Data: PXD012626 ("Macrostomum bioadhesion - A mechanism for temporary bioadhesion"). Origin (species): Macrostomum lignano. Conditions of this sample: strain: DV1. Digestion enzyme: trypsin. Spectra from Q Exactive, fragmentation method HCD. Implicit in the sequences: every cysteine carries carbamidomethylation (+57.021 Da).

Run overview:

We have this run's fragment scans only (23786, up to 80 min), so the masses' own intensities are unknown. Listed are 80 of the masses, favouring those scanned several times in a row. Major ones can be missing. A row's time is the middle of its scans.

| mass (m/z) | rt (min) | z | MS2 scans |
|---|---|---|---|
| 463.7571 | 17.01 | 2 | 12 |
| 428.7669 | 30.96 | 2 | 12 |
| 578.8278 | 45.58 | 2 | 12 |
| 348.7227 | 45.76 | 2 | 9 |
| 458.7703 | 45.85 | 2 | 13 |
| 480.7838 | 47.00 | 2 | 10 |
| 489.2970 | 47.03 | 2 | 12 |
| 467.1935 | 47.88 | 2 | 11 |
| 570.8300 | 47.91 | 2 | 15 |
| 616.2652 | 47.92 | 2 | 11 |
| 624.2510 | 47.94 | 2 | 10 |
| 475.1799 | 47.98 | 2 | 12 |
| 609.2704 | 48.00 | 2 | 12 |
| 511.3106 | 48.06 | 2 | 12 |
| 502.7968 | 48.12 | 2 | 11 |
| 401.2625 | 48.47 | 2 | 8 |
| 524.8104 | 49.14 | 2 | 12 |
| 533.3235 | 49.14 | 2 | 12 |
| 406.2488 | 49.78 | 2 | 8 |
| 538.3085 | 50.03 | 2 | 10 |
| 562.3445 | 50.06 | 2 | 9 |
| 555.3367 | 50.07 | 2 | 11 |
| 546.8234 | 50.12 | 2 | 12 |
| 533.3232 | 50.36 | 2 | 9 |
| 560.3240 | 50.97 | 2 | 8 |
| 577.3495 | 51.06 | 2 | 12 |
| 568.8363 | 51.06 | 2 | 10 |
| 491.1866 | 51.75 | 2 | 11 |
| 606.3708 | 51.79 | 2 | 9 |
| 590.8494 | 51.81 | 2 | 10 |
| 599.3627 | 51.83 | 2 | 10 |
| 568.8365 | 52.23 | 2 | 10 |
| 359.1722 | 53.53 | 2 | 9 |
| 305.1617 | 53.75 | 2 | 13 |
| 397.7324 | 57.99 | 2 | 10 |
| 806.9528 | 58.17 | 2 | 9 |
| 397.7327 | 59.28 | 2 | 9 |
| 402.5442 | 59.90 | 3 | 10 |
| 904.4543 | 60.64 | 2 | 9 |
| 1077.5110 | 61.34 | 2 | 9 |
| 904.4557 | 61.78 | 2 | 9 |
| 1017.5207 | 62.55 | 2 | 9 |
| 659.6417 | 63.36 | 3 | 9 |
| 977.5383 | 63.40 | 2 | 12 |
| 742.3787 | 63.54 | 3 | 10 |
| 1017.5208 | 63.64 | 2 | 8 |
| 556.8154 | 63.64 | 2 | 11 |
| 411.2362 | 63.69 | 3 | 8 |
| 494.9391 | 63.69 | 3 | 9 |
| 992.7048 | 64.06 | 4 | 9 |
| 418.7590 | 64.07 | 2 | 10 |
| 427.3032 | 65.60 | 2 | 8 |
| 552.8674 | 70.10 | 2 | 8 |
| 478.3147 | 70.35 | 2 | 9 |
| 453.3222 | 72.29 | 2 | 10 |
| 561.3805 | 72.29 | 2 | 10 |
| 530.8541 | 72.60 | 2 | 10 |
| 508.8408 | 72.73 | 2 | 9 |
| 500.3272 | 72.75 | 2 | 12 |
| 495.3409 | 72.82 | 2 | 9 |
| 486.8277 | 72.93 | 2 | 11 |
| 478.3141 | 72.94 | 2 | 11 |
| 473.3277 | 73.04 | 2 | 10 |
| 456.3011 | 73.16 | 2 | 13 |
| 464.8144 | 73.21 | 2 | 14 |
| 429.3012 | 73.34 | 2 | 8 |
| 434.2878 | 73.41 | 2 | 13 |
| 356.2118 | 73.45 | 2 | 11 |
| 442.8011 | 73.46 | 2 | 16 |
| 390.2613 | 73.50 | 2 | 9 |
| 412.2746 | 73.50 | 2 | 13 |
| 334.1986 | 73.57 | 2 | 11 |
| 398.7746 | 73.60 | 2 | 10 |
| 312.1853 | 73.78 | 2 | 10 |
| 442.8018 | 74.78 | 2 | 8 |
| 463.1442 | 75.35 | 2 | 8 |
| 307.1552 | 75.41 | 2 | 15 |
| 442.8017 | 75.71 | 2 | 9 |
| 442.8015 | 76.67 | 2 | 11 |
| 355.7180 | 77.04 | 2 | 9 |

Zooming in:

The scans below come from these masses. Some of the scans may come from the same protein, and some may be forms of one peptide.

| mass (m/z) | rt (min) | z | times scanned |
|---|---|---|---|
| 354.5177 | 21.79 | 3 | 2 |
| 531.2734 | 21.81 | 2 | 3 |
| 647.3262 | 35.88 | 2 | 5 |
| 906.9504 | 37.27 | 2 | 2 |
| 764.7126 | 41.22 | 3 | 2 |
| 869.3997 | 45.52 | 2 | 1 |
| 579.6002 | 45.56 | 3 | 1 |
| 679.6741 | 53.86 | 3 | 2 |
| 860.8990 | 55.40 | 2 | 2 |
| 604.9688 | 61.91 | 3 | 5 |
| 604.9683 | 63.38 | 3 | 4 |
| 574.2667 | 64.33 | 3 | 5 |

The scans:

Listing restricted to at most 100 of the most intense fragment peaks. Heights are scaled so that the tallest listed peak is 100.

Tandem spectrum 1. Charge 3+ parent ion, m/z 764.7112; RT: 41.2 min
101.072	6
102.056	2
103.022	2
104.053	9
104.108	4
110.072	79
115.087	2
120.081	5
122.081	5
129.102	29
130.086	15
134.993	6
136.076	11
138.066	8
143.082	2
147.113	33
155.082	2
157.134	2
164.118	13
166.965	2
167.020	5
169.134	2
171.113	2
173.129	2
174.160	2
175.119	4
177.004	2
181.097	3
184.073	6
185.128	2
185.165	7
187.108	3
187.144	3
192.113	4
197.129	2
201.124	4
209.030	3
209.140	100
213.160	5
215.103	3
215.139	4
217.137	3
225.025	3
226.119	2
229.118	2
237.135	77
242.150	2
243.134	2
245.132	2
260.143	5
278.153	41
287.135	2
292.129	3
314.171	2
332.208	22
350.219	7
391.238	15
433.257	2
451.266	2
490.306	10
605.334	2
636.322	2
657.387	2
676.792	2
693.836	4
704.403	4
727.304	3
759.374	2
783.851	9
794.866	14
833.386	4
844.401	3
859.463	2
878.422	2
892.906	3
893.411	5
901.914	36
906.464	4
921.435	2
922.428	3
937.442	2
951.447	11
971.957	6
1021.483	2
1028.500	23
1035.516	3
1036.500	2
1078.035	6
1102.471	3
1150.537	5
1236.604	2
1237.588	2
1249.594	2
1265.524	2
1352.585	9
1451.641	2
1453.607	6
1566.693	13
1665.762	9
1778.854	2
Shortlist:
#1 HVLTSYGERLDDSDVDVIMK, high, 99%
Source protein: EF-hand domain-containing protein (BOX15_Mlig029894g3, A0A267GMP6)
Peak identities: y(1) (147.113), y(2) (278.153), y(3) (391.238), y(4) (490.306), y(5) (605.334), y(6) (704.403), y(8) (906.464), y(9) (1021.483), y(11) (1249.594), y(16)++ (921.435), y(17)++ (971.957), y(18)++ (1028.500), y(19)++ (1078.035), b(2) (237.135), b(3) (350.219), b(4) (451.266), b(11)++ (636.322), b(12)++ (693.836), b(14)++ (794.866), b(15)++ (844.401), b(16)++ (901.914), b(17)++ (951.447), y(1)-H2O (129.102), y(1)-NH3 (130.086), y(2)-H2O (260.143), b(3)-H2O (332.208), b(4)-H2O (433.257), b(16)-H2O++ (892.906), a(2) (209.140), internal-VL-CO (185.165), internal-DV-CO (187.108), internal-LT-CO (187.144), internal-LT-H2O (197.129), internal-LD-CO (201.124), internal-VL (213.160), internal-DV (215.103), internal-LT (215.139), internal-IM-CO (217.137), internal-LD (229.118), internal-IM (245.132), internal-VDV (314.171), Imm-E (102.056), Imm-M (104.053), Imm-H (110.072), Imm-Y (136.076), b(16)-H2O++ 13C (893.411)

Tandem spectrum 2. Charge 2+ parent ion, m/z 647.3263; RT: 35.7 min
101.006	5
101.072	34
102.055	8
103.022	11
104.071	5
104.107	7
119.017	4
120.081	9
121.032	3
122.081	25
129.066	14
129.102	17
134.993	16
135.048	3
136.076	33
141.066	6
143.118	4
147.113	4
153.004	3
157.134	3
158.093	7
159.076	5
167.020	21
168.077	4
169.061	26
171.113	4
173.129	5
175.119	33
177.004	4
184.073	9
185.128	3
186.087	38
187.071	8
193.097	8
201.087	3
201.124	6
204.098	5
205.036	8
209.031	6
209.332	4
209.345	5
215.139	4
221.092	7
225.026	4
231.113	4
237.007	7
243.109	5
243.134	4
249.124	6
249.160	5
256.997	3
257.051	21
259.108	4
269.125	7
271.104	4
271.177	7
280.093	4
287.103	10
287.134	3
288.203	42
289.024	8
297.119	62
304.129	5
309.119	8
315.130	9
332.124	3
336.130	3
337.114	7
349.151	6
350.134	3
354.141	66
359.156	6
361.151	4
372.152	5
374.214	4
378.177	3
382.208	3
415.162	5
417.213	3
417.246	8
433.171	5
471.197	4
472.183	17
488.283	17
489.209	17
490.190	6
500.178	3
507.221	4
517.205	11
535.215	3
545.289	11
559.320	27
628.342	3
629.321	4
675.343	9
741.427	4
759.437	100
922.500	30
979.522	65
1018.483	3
Shortlist:
#1 EGQGYISAAELR, high, 99%
Source protein: EF-hand domain-containing protein (BOX15_Mlig029894g3, A0A267GMP6)
Peak identities: y(1) (175.119), y(2) (288.203), y(3) (417.246), y(4) (488.283), y(5) (559.320), y(7) (759.437), y(8) (922.500), y(9) (979.522), b(2) (187.071), b(3) (315.130), b(4) (372.152), b(5) (535.215), y(1)-NH3 (158.093), y(2)-NH3 (271.177), y(6)-H2O (628.342), y(6)-NH3 (629.321), y(7)-H2O (741.427), y(10)-H2O++ (545.289), b(2)-H2O (169.061), b(3)-H2O (297.119), b(4)-H2O (354.141), b(5)-H2O (517.205), a(1) (102.055), a(2) (159.076), a(3) (287.134), a(5) (507.221), internal-IS-CO (173.129), internal-GQ (186.087), internal-GY-CO (193.097), internal-AE (201.087), internal-IS (201.124), internal-EL-CO (215.139), internal-GY (221.092), internal-GQG (243.109), internal-EL (243.134), internal-QGY (349.151), internal-SAAE (359.156), Imm-Q (101.072), Imm-Y (136.076)

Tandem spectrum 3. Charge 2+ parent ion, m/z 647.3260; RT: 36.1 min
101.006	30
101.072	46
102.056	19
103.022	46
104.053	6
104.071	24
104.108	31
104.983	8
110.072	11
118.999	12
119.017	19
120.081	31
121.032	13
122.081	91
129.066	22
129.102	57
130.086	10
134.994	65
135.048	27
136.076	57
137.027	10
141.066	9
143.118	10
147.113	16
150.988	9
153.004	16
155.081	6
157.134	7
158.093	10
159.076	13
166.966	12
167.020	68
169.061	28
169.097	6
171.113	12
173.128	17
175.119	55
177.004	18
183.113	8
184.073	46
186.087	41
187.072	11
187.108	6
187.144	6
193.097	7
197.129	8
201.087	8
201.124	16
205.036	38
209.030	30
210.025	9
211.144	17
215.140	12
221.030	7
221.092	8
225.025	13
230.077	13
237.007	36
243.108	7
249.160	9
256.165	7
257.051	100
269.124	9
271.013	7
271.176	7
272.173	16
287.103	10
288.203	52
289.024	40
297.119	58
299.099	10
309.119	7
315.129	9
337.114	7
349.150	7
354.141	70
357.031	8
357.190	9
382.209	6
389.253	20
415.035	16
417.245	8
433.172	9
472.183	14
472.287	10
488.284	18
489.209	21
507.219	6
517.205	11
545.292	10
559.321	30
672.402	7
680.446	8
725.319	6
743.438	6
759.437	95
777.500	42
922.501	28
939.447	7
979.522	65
The same precursor as scan 2 and at about the same time. The peaks in common include scan 2's y(1), y(2), y(3), y(4), y(5), y(7), y(8) and y(9).
Shortlist:
#1 EGQGYISAAELR, high, 99%
Source protein: EF-hand domain-containing protein (BOX15_Mlig029894g3, A0A267GMP6)
Peak identities: y(1) (175.119), y(2) (288.203), y(3) (417.245), y(4) (488.284), y(5) (559.321), y(7) (759.437), y(8) (922.501), y(9) (979.522), b(2) (187.072), b(3) (315.129), y(1)-NH3 (158.093), y(2)-NH3 (271.176), y(10)-H2O++ (545.292), b(2)-H2O (169.061), b(3)-H2O (297.119), b(4)-H2O (354.141), b(5)-H2O (517.205), a(1) (102.056), a(2) (159.076), internal-GQG (243.108), internal-QGY (349.150), Imm-Q (101.072), Imm-Y (136.076)

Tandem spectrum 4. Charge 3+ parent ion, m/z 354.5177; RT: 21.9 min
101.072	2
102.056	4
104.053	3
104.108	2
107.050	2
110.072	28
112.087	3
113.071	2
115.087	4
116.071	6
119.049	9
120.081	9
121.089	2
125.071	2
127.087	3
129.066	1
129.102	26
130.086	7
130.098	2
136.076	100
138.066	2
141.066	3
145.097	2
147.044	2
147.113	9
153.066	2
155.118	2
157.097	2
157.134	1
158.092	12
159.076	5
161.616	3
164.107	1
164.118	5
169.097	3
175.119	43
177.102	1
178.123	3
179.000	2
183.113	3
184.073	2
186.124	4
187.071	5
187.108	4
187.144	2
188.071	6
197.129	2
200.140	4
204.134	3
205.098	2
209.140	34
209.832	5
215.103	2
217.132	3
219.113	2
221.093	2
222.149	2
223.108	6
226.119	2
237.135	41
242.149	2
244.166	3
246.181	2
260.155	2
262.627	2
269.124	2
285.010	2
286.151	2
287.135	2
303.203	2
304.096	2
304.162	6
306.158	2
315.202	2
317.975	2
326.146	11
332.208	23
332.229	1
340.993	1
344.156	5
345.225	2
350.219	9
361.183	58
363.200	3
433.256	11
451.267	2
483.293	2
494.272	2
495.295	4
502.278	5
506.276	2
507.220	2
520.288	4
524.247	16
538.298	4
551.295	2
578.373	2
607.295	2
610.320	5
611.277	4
Compared with scan 1, this peptide measures about 1230.58 Da lighter. The peaks in common include scan 1's b(2), b(3) and b(4).
Shortlist:
#1 HVLTSYGER, high, 99%
Source protein: EF-hand domain-containing protein (BOX15_Mlig029894g3, A0A267GMP6)
Peak identities: y(1) (175.119), y(2) (304.162), y(3) (361.183), y(4) (524.247), y(4)++ (262.627), y(5) (611.277), b(2) (237.135), b(3) (350.219), b(4) (451.267), b(5) (538.298), y(1)-NH3 (158.092), y(2)-H2O (286.151), y(2)-NH3 (287.135), y(3)-NH3 (344.156), y(4)-NH3 (507.220), b(3)-H2O (332.208), b(4)-H2O (433.256), b(4)-H2O++ (217.132), b(5)-H2O (520.288), a(2) (209.140), internal-GE-CO (159.076), internal-GE (187.071), internal-YG (221.093), Imm-E (102.056), Imm-H (110.072), Imm-R-NH3 (112.087), Imm-Y (136.076)

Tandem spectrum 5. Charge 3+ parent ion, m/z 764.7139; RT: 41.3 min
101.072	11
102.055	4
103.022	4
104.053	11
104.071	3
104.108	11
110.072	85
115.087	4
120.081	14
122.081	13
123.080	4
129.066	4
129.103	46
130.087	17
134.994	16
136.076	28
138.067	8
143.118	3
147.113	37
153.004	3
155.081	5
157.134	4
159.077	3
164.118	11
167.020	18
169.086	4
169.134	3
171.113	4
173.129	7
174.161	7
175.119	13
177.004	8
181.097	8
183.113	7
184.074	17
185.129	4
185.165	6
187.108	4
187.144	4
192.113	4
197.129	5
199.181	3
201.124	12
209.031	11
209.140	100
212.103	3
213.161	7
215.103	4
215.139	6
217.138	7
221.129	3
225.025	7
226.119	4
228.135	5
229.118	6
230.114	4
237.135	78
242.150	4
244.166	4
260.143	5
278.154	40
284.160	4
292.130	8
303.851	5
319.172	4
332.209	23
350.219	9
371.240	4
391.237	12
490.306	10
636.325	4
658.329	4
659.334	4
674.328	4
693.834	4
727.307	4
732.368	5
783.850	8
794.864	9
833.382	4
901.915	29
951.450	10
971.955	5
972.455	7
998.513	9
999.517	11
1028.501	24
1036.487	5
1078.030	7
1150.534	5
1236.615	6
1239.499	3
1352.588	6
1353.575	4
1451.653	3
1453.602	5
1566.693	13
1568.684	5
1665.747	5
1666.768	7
Same precursor as scan 1 and at about the same time. The peaks in common include scan 1's b(17)++, y(1), y(2), y(3), y(4), y(17)++, y(18)++ and y(19)++.
Shortlist:
#1 HVLTSYGERLDDSDVDVIMK, high, 99%
Source protein: EF-hand domain-containing protein (BOX15_Mlig029894g3, A0A267GMP6)
Peak identities: y(1) (147.113), y(2) (278.154), y(3) (391.237), y(4) (490.306), y(17)++ (971.955), y(18)++ (1028.501), y(19)++ (1078.030), b(2) (237.135), b(3) (350.219), b(11)++ (636.325), b(12)++ (693.834), b(14)++ (794.864), b(16)++ (901.915), b(17)++ (951.450), y(1)-H2O (129.103), y(1)-NH3 (130.087), y(2)-H2O (260.143), b(3)-H2O (332.209), a(2) (209.140), internal-VL-CO (185.165), internal-DV-CO (187.108), internal-LT-CO (187.144), internal-LT-H2O (197.129), internal-LD-CO (201.124), internal-VL (213.161), internal-DV (215.103), internal-LT (215.139), internal-LD (229.118), Imm-E (102.055), Imm-M (104.053), Imm-H (110.072), Imm-Y (136.076), y(17)++ 13C (972.455)

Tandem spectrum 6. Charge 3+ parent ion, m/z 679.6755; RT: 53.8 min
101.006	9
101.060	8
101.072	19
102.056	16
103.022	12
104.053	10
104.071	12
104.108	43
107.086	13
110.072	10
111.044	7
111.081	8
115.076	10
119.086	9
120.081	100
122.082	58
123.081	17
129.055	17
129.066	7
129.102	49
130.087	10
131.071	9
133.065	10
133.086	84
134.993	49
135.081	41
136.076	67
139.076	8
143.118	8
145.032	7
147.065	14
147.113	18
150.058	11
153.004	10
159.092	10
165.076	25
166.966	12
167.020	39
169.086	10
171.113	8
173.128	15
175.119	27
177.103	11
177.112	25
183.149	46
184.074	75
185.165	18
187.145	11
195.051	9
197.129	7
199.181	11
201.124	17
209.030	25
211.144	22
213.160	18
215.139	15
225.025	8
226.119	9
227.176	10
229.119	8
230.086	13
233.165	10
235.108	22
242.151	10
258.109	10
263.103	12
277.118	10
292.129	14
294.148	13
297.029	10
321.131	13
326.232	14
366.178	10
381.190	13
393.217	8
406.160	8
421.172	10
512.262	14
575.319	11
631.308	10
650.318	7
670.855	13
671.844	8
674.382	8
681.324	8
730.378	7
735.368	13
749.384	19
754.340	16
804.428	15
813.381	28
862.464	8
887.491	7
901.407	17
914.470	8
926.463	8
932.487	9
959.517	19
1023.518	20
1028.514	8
Shortlist:
#1 GYKFEEFLPIYQEVM(+15.99)K, high, 99%
Source protein: EF-hand domain-containing protein (BOX15_Mlig029894g3, A0A267GMP6)
Peak identities: y(1) (147.113), y(2) (294.148), y(3) (393.217), y(5) (650.318), y(6) (813.381), y(7) (926.463), y(8) (1023.518), y(8)++ (512.262), b(6) (754.340), b(7) (901.407), y(1)-H2O (129.102), y(1)-NH3 (130.087), y(2)-NH3 (277.118), y(6)-CH4SO (749.384), y(7)-CH4SO (862.464), y(8)-CH4SO (959.517), internal-FEE (406.160), internal-YQE (421.172), internal-PIYQE (631.308), internal-PIYQEV (730.378), Imm-Q (101.072), Imm-E (102.056), Imm-M (104.053), Imm-F (120.081), Imm-Y (136.076)

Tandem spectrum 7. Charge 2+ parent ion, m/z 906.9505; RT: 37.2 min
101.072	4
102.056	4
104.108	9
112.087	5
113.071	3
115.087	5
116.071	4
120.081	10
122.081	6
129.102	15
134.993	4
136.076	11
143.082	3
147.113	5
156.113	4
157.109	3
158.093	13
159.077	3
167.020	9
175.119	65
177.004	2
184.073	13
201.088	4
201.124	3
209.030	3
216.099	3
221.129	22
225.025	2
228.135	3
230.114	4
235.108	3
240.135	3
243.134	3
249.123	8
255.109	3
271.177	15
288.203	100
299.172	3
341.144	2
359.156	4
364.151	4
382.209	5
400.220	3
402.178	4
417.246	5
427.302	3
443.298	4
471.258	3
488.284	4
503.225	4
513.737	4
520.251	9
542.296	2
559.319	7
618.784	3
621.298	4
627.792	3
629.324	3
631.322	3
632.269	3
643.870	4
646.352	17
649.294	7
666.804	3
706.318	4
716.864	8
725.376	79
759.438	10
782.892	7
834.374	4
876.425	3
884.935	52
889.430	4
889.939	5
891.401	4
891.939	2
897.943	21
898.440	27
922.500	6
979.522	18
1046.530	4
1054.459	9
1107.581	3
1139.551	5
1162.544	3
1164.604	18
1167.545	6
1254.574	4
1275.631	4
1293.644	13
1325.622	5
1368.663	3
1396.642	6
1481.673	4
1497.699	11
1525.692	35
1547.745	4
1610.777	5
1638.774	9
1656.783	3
Against scan 2, this peptide measures about 519.25 Da heavier. Recurring here: that scan's y(1), y(2), y(3), y(4), y(5), y(7), y(8) and y(9). Moved by the same mass: that scan's b(2) to 706.318 (b(6) here), b(3) to 834.374 (b(7) here), b(4) to 891.401 (b(8) here), b(5) to 1054.459 (b(9) here).
Shortlist:
#1 TFDREGQGYISAAELR, high, 99%
Source protein: EF-hand domain-containing protein (BOX15_Mlig029894g3, A0A267GMP6)
Peak identities: y(1) (175.119), y(2) (288.203), y(3) (417.246), y(4) (488.284), y(5) (559.319), y(6) (646.352), y(7) (759.438), y(8) (922.500), y(9) (979.522), y(10) (1107.581), y(11) (1164.604), y(12) (1293.644), y(13)++ (725.376), y(14)++ (782.892), b(2) (249.123), b(3) (364.151), b(4) (520.251), b(5) (649.294), b(6) (706.318), b(7) (834.374), b(8) (891.401), b(9) (1054.459), b(10) (1167.545), b(11) (1254.574), b(11)++ (627.792), b(12) (1325.622), b(13) (1396.642), b(14) (1525.692), b(15) (1638.774), y(1)-H2O (157.109), y(1)-NH3 (158.093), y(2)-NH3 (271.177), y(3)-NH3 (400.220), y(4)-NH3 (471.258), y(5)-NH3 (542.296), y(6)-NH3 (629.324), y(12)-H2O (1275.631), y(13)-NH3++ (716.864), y(14)-NH3 (1547.745), b(4)-NH3 (503.225), b(5)-NH3 (632.269), b(11)-H2O++ (618.784), a(2) (221.129), a(5) (621.298), a(10) (1139.551), a(13) (1368.663), a(14) (1497.699), a(15) (1610.777), p-H2O++ (897.943), p-NH3++ (898.440), internal-AA-CO (115.087), internal-AA (143.082), internal-SA (159.077), internal-AE (201.088), internal-IS (201.124), internal-SAA (230.114), internal-EL (243.134), internal-SAAE (359.156), Imm-Q (101.072), Imm-E (102.056), Imm-R-NH3 (112.087), Imm-F (120.081), Imm-Y (136.076)

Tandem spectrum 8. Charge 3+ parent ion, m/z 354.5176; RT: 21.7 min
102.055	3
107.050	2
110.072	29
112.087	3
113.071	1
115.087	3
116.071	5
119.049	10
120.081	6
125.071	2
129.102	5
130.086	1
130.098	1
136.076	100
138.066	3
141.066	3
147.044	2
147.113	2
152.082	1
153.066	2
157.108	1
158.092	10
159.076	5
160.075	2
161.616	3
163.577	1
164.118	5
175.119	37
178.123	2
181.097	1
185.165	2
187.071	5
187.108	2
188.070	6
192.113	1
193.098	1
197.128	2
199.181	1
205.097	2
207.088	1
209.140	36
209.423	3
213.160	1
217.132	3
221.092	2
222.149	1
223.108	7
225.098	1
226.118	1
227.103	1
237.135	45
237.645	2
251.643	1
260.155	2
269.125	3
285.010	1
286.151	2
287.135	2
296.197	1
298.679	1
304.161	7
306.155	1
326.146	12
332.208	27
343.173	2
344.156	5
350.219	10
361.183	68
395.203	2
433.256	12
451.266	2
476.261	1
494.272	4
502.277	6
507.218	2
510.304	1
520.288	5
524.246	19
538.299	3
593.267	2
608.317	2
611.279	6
The same precursor as scan 4 and at about the same time. The peaks in common include that scan's b(3), b(4), b(5), y(1), y(2), y(3), y(4) and y(5).
Shortlist:
#1 HVLTSYGER, high, 99%
Source protein: EF-hand domain-containing protein (BOX15_Mlig029894g3, A0A267GMP6)
Peak identities: y(1) (175.119), y(2) (304.161), y(3) (361.183), y(3)++ (181.097), y(4) (524.246), y(5) (611.279), b(2) (237.135), b(3) (350.219), b(4) (451.266), b(5) (538.299), y(1)-H2O (157.108), y(1)-NH3 (158.092), y(2)-H2O (286.151), y(2)-NH3 (287.135), y(3)-H2O (343.173), y(3)-NH3 (344.156), y(4)-NH3 (507.218), y(5)-H2O (593.267), b(3)-H2O (332.208), b(4)-H2O (433.256), b(4)-H2O++ (217.132), b(5)-H2O (520.288), a(2) (209.140), a(5) (510.304), internal-GE-CO (159.076), internal-VL-CO (185.165), internal-GE (187.071), internal-YG-CO (193.098), internal-VL (213.160), internal-YG (221.092), Imm-E (102.055), Imm-H (110.072), Imm-R-NH3 (112.087), Imm-Y (136.076)

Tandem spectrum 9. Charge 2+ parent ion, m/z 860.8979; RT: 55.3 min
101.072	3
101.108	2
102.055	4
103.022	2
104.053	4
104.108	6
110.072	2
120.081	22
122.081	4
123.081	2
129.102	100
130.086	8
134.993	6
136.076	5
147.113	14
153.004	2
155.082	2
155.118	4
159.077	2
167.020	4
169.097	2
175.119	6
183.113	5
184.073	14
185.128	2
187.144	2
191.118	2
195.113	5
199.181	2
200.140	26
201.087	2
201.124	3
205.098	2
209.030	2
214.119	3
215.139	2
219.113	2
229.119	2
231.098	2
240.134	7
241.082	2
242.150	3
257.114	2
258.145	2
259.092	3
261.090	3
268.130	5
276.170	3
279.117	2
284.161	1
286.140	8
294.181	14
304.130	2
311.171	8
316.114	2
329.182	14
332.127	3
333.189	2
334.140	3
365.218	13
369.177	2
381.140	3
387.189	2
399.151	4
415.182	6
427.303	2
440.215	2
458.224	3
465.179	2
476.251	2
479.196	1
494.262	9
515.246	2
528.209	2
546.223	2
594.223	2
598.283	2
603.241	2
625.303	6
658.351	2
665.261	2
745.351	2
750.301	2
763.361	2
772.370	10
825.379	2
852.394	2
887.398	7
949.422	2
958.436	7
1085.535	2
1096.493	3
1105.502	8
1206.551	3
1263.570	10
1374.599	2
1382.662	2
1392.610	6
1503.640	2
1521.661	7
Shortlist:
#1 AKEEGTFADFMEAFK, high, 99%
Source protein: EF-hand domain-containing protein (BOX15_Mlig029894g3, A0A267GMP6)
Peak identities: y(1) (147.113), y(2) (294.181), y(3) (365.218), y(4) (494.262), y(5) (625.303), y(6) (772.370), y(7) (887.398), y(8) (958.436), y(9) (1105.502), y(10) (1206.551), y(11) (1263.570), y(12) (1392.610), y(13) (1521.661), y(14)++ (825.379), b(2) (200.140), b(3) (329.182), b(4) (458.224), b(5) (515.246), b(7) (763.361), b(9) (949.422), b(10) (1096.493), y(1)-H2O (129.102), y(1)-NH3 (130.086), y(2)-H2O (276.170), y(4)-H2O (476.251), y(12)-H2O (1374.599), y(13)-H2O (1503.640), b(2)-NH3 (183.113), b(3)-H2O (311.171), b(4)-H2O (440.215), b(6)-H2O (598.283), b(7)-H2O (745.351), internal-GT (159.077), internal-FA-CO (191.118), internal-EA (201.087), internal-FA (219.113), internal-EE-CO (231.098), internal-KE-H2O (240.134), internal-EE-H2O (241.082), internal-KE (258.145), internal-EE (259.092), internal-ME (261.090), internal-FM (279.117), internal-EEG (316.114), internal-MEA (332.127), internal-FAD (334.140), internal-KEE-H2O (369.177), internal-KEE (387.189), internal-ADFM (465.179), internal-FMEA (479.196), Imm-K (101.108), Imm-E (102.055), Imm-M (104.053), Imm-F (120.081)

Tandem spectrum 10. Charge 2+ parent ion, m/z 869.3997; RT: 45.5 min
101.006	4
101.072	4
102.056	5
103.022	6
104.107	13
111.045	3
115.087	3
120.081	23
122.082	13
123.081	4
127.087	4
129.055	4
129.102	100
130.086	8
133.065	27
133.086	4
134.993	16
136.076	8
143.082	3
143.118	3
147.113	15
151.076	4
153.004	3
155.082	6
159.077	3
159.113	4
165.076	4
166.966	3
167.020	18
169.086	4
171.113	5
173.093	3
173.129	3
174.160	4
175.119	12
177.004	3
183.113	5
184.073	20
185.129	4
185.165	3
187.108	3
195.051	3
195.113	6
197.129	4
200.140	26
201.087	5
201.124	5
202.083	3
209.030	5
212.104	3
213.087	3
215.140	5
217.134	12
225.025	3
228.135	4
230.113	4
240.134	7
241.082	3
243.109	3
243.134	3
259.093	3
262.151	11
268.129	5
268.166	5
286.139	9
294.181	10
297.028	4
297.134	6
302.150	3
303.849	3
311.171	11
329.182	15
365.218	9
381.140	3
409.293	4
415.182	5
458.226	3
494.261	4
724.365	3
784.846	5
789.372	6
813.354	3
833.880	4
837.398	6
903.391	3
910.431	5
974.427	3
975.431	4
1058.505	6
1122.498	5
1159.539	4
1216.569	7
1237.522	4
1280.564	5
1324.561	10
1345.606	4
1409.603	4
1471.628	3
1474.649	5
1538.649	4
Shortlist:
#1 AKEEGTFADFM(+15.99)EAFK via the M+1 peak, high, 99%
Source protein: EF-hand domain-containing protein (BOX15_Mlig029894g3, A0A267GMP6)
Peak identities: y(1) (147.113), y(2) (294.181), y(3) (365.218), y(4) (494.261), y(7) (903.391), y(8) (974.427), b(2) (200.140), b(3) (329.182), b(4) (458.226), y(1)-H2O (129.102), y(1)-NH3 (130.086), y(6)-CH4SO (724.365), y(8)-CH4SO (910.431), b(2)-NH3 (183.113), b(3)-H2O (311.171), Imm-E (102.056), Imm-F (120.081), y(8) 13C (975.431)

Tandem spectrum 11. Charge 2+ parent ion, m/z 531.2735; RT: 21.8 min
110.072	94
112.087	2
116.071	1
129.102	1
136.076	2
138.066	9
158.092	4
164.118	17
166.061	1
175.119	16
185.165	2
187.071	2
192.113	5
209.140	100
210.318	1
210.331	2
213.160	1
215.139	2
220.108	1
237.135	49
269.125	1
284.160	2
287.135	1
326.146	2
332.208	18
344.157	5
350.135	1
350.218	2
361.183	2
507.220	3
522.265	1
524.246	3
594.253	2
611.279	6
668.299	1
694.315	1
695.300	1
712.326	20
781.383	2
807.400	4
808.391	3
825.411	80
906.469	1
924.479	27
The same neutral mass as scan 4, at another charge and at about the same time. The peaks in common include that scan's b(2), b(3), y(1), y(3), y(4) and y(5).
Shortlist:
#1 HVLTSYGER, high, 99%
Source protein: EF-hand domain-containing protein (BOX15_Mlig029894g3, A0A267GMP6)
Peak identities: y(1) (175.119), y(3) (361.183), y(4) (524.246), y(5) (611.279), y(6) (712.326), y(7) (825.411), y(8) (924.479), b(2) (237.135), b(3) (350.218), y(1)-NH3 (158.092), y(2)-NH3 (287.135), y(3)-NH3 (344.157), y(4)-NH3 (507.220), y(5)-NH3 (594.253), y(6)-H2O (694.315), y(6)-NH3 (695.300), y(7)-H2O (807.400), y(7)-NH3 (808.391), y(8)-H2O (906.469), b(3)-H2O (332.208), a(2) (209.140), p-H2O++ (522.265), internal-VL-CO (185.165), internal-GE (187.071), internal-VL (213.160), internal-LT (215.139), internal-YGE (350.135), Imm-H (110.072), Imm-R-NH3 (112.087), Imm-Y (136.076)

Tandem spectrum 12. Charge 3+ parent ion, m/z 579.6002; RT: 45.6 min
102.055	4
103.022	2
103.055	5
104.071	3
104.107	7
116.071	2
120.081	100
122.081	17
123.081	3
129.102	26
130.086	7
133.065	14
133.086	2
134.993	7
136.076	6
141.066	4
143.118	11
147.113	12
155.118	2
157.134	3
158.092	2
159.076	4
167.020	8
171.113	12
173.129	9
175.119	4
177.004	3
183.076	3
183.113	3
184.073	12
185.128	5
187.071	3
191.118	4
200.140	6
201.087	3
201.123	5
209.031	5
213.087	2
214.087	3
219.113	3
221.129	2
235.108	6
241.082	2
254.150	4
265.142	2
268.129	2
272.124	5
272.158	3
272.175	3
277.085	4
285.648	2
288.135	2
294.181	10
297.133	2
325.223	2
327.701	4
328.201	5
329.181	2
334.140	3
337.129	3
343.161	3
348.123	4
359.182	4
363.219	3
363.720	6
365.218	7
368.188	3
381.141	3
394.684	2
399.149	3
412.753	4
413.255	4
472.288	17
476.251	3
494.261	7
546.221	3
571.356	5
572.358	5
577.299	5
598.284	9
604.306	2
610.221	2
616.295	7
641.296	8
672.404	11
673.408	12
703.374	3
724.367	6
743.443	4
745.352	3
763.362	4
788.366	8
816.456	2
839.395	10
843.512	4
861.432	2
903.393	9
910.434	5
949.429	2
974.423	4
Compared with scan 9, the neutral mass is about 16.00 Da heavier. Recurring here: that scan's b(2), b(3), b(7), b(9), y(1), y(2), y(3) and y(4). Shifted by that mass: scan 9's y(5) to 641.296, y(6) to 788.366, y(7) to 903.393, y(8) to 974.423.
Shortlist:
#1 AKEEGTFADFM(+15.99)EAFK, high, 99%
Source protein: EF-hand domain-containing protein (BOX15_Mlig029894g3, A0A267GMP6)
Peak identities: y(1) (147.113), y(2) (294.181), y(3) (365.218), y(3)++ (183.113), y(4) (494.261), y(5) (641.296), y(6) (788.366), y(6)++ (394.684), y(7) (903.393), y(8) (974.423), b(2) (200.140), b(3) (329.181), b(6) (616.295), b(7) (763.362), b(9) (949.429), y(1)-H2O (129.102), y(1)-NH3 (130.086), y(4)-H2O (476.251), y(5)-CH4SO (577.299), y(6)-CH4SO (724.367), y(7)-CH4SO (839.395), y(8)-CH4SO (910.434), b(6)-H2O (598.284), b(7)-H2O (745.352), internal-FAD (334.140), internal-M(+15.99)EA (348.123), Imm-E (102.055), Imm-F (120.081)

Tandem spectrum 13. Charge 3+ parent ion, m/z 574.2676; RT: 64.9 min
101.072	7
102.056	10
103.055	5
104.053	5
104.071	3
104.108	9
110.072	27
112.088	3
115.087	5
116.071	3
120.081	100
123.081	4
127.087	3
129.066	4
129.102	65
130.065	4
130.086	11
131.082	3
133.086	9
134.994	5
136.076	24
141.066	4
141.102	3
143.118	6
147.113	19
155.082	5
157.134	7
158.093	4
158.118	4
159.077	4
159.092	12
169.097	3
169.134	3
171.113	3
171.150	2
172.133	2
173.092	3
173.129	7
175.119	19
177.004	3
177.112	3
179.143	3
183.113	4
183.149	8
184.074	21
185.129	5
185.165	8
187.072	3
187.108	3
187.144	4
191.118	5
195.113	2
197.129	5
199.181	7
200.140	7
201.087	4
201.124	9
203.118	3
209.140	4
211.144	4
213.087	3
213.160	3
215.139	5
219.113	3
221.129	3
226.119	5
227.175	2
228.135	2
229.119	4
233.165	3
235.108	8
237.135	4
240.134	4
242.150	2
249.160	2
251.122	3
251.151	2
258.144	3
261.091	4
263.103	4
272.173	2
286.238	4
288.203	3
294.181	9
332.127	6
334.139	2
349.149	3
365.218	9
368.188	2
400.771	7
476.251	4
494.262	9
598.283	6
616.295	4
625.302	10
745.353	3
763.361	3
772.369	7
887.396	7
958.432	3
The same neutral mass as scan 9, at another charge, but 10 min later. The peaks in common include that scan's y(1), y(2), y(3), y(4), y(5), y(6), y(7) and y(8).
Shortlist:
#1 AKEEGTFADFMEAFK, high, 99%
Source protein: EF-hand domain-containing protein (BOX15_Mlig029894g3, A0A267GMP6)
Peak identities: y(1) (147.113), y(2) (294.181), y(3) (365.218), y(3)++ (183.113), y(4) (494.262), y(5) (625.302), y(6) (772.369), y(7) (887.396), y(8) (958.432), b(2) (200.140), b(6) (616.295), b(7) (763.361), y(1)-H2O (129.102), y(1)-NH3 (130.086), y(4)-H2O (476.251), b(6)-H2O (598.283), b(7)-H2O (745.353), internal-MEA (332.127), internal-FAD (334.139), Imm-E (102.056), Imm-M (104.053), Imm-F (120.081)

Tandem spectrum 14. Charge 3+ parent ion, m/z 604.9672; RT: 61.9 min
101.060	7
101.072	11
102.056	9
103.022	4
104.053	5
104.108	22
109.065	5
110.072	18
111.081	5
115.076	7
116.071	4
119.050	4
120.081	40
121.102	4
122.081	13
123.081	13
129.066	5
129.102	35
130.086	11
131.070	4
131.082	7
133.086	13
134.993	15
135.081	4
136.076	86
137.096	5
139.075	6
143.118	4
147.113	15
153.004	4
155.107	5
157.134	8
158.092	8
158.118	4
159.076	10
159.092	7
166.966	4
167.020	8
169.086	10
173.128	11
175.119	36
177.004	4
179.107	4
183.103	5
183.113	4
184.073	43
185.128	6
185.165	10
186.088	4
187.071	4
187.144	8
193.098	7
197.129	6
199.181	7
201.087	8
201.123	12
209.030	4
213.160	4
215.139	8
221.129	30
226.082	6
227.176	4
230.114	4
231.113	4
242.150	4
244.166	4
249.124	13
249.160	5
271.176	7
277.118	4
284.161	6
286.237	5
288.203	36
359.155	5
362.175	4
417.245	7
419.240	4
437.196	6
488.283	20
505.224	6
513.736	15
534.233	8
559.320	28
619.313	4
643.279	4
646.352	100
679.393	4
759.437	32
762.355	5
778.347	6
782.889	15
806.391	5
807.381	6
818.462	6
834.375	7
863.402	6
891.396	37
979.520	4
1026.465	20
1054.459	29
The same neutral mass as scan 7, at another charge, but 25 min later. The peaks in common include that scan's y(2), y(3), y(4), y(5), y(6), y(7), y(9) and y(14)++.
Shortlist:
#1 TFDREGQGYISAAELR, high, 99%
Source protein: EF-hand domain-containing protein (BOX15_Mlig029894g3, A0A267GMP6)
Peak identities: y(1) (175.119), y(2) (288.203), y(3) (417.245), y(4) (488.283), y(5) (559.320), y(6) (646.352), y(7) (759.437), y(9) (979.520), y(14)++ (782.889), b(2) (249.124), b(7) (834.375), b(8) (891.396), b(9) (1054.459), y(1)-NH3 (158.092), y(2)-NH3 (271.176), b(2)-H2O (231.113), b(8)-H2O++ (437.196), a(2) (221.129), a(8) (863.402), a(9) (1026.465), internal-SA-CO (131.082), internal-SA (159.076), internal-IS-CO (173.128), internal-IS-H2O (183.113), internal-GQ (186.088), internal-EG (187.071), internal-AE (201.087), internal-IS (201.123), internal-SAA (230.114), internal-SAAE (359.155), Imm-Q (101.072), Imm-E (102.056), Imm-F (120.081), Imm-Y (136.076)

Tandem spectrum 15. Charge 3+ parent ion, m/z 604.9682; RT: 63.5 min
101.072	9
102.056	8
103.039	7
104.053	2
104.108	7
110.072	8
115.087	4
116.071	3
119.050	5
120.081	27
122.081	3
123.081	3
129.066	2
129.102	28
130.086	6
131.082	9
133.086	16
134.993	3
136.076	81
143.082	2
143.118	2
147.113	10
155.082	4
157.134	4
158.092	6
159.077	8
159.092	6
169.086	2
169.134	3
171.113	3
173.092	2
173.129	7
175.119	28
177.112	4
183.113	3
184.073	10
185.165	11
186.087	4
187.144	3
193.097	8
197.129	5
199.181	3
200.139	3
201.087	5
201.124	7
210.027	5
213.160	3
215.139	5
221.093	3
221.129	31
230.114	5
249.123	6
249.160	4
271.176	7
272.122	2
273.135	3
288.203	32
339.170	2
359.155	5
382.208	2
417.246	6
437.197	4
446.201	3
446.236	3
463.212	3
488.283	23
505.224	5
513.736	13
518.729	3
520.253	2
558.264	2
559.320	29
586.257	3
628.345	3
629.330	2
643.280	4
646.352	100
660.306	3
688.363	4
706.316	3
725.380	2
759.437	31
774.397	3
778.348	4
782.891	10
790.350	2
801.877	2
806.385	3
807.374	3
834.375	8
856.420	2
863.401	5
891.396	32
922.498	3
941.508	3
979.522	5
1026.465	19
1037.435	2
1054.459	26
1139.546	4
Same precursor as scan 14, but 2 min later. Shared peaks include that scan's y(2), y(3), y(4), y(5), y(6), y(7), y(9) and y(14)++.
Shortlist:
#1 TFDREGQGYISAAELR, high, 99%
Source protein: EF-hand domain-containing protein (BOX15_Mlig029894g3, A0A267GMP6)
Peak identities: y(1) (175.119), y(2) (288.203), y(3) (417.246), y(4) (488.283), y(5) (559.320), y(6) (646.352), y(7) (759.437), y(8) (922.498), y(9) (979.522), y(13)++ (725.380), y(14)++ (782.891), y(15)++ (856.420), b(2) (249.123), b(4) (520.253), b(6) (706.316), b(7) (834.375), b(8) (891.396), b(8)++ (446.201), b(9) (1054.459), y(1)-NH3 (158.092), y(2)-NH3 (271.176), y(6)-H2O (628.345), y(6)-NH3 (629.330), b(8)-H2O++ (437.197), b(9)-NH3 (1037.435), b(9)-H2O++ (518.729), a(2) (221.129), a(7) (806.385), a(8) (863.401), a(9) (1026.465), internal-AA-CO (115.087), internal-SA-CO (131.082), internal-AA (143.082), internal-SA (159.077), internal-AE-CO (173.092), internal-IS-CO (173.129), internal-IS-H2O (183.113), internal-GQ (186.087), internal-GY-CO (193.097), internal-AE (201.087), internal-IS (201.124), internal-GY (221.093), internal-SAA (230.114), internal-AAE (272.122), internal-SAAE (359.155), Imm-Q (101.072), Imm-E (102.056), Imm-F (120.081), Imm-Y (136.076)

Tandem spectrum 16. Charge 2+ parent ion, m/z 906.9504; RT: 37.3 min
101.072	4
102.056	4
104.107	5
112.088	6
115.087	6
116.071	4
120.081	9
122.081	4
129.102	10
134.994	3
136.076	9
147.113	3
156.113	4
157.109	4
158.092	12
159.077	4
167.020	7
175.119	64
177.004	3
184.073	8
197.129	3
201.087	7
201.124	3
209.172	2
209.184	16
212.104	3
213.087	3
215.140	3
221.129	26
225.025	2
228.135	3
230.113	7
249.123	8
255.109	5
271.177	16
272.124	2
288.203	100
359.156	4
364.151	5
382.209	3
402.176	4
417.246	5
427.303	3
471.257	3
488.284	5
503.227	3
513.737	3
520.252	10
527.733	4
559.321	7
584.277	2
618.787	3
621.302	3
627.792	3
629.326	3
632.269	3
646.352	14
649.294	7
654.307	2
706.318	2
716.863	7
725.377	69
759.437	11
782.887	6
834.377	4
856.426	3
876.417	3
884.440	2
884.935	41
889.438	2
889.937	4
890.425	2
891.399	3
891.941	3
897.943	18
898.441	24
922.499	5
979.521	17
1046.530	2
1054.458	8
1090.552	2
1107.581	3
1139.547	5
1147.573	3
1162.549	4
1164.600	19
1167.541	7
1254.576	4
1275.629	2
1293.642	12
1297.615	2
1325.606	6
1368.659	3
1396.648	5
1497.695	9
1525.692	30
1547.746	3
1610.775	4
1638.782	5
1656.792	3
Same precursor as scan 7 and at about the same time. Recurring here: scan 7's y(7), y(8), y(9), y(10), y(11), y(12), y(13)++ and y(14)++.
Shortlist:
#1 TFDREGQGYISAAELR, high, 99%
Source protein: EF-hand domain-containing protein (BOX15_Mlig029894g3, A0A267GMP6)
Peak identities: y(1) (175.119), y(2) (288.203), y(3) (417.246), y(4) (488.284), y(5) (559.321), y(6) (646.352), y(7) (759.437), y(8) (922.499), y(9) (979.521), y(10) (1107.581), y(11) (1164.600), y(12) (1293.642), y(13)++ (725.377), y(14)++ (782.887), y(15)++ (856.426), b(2) (249.123), b(3) (364.151), b(4) (520.252), b(5) (649.294), b(6) (706.318), b(7) (834.377), b(8) (891.399), b(9) (1054.458), b(9)++ (527.733), b(10) (1167.541), b(10)++ (584.277), b(11) (1254.576), b(11)++ (627.792), b(12) (1325.606), b(13) (1396.648), b(14) (1525.692), b(15) (1638.782), y(1)-H2O (157.109), y(1)-NH3 (158.092), y(2)-NH3 (271.177), y(4)-NH3 (471.257), y(6)-NH3 (629.326), y(10)-NH3 (1090.552), y(11)-NH3 (1147.573), y(12)-H2O (1275.629), y(13)-NH3++ (716.863), y(14)-NH3 (1547.746), b(4)-NH3 (503.227), b(5)-NH3 (632.269), b(11)-H2O++ (618.787), b(12)-H2O++ (654.307), a(2) (221.129), a(5) (621.302), a(10) (1139.547), a(12) (1297.615), a(13) (1368.659), a(14) (1497.695), a(15) (1610.775), p-H2O++ (897.943), p-NH3++ (898.441), internal-SA (159.077), internal-AE (201.087), internal-IS (201.124), internal-SAA-H2O (212.104), internal-SAA (230.113), internal-AAE (272.124), internal-SAAE (359.156), Imm-Q (101.072), Imm-E (102.056), Imm-R-NH3 (112.088), Imm-F (120.081), Imm-Y (136.076)

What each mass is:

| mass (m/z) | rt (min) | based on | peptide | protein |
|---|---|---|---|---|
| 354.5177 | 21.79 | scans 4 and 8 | HVLTSYGER | EF-hand domain-containing protein (A0A267GMP6) |
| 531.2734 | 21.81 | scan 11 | HVLTSYGER | EF-hand domain-containing protein (A0A267GMP6) |
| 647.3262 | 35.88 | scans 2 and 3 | EGQGYISAAELR | EF-hand domain-containing protein (A0A267GMP6) |
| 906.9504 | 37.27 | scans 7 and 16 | TFDREGQGYISAAELR | EF-hand domain-containing protein (A0A267GMP6) |
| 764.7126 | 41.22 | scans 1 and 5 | HVLTSYGERLDDSDVDVIMK | EF-hand domain-containing protein (A0A267GMP6) |
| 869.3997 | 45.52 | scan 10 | AKEEGTFADFM(+15.99)EAFK via the M+1 peak | EF-hand domain-containing protein (A0A267GMP6) |
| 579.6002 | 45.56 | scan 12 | AKEEGTFADFM(+15.99)EAFK | EF-hand domain-containing protein (A0A267GMP6) |
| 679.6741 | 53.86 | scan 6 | GYKFEEFLPIYQEVM(+15.99)K | EF-hand domain-containing protein (A0A267GMP6) |
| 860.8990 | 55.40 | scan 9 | AKEEGTFADFMEAFK | EF-hand domain-containing protein (A0A267GMP6) |
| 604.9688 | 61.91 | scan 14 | TFDREGQGYISAAELR | EF-hand domain-containing protein (A0A267GMP6) |
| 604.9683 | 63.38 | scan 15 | TFDREGQGYISAAELR | EF-hand domain-containing protein (A0A267GMP6) |
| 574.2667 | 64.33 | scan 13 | AKEEGTFADFMEAFK | EF-hand domain-containing protein (A0A267GMP6) |

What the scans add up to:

- Scans 1, 2, 3, 4, 5, 6, 7, 8, 9, 10, 11, 12, 13, 14, 15 and 16: 6 peptides of EF-hand domain-containing protein (BOX15_Mlig029894g3, A0A267GMP6). These scans cover residues 111-177 of its 204 residues.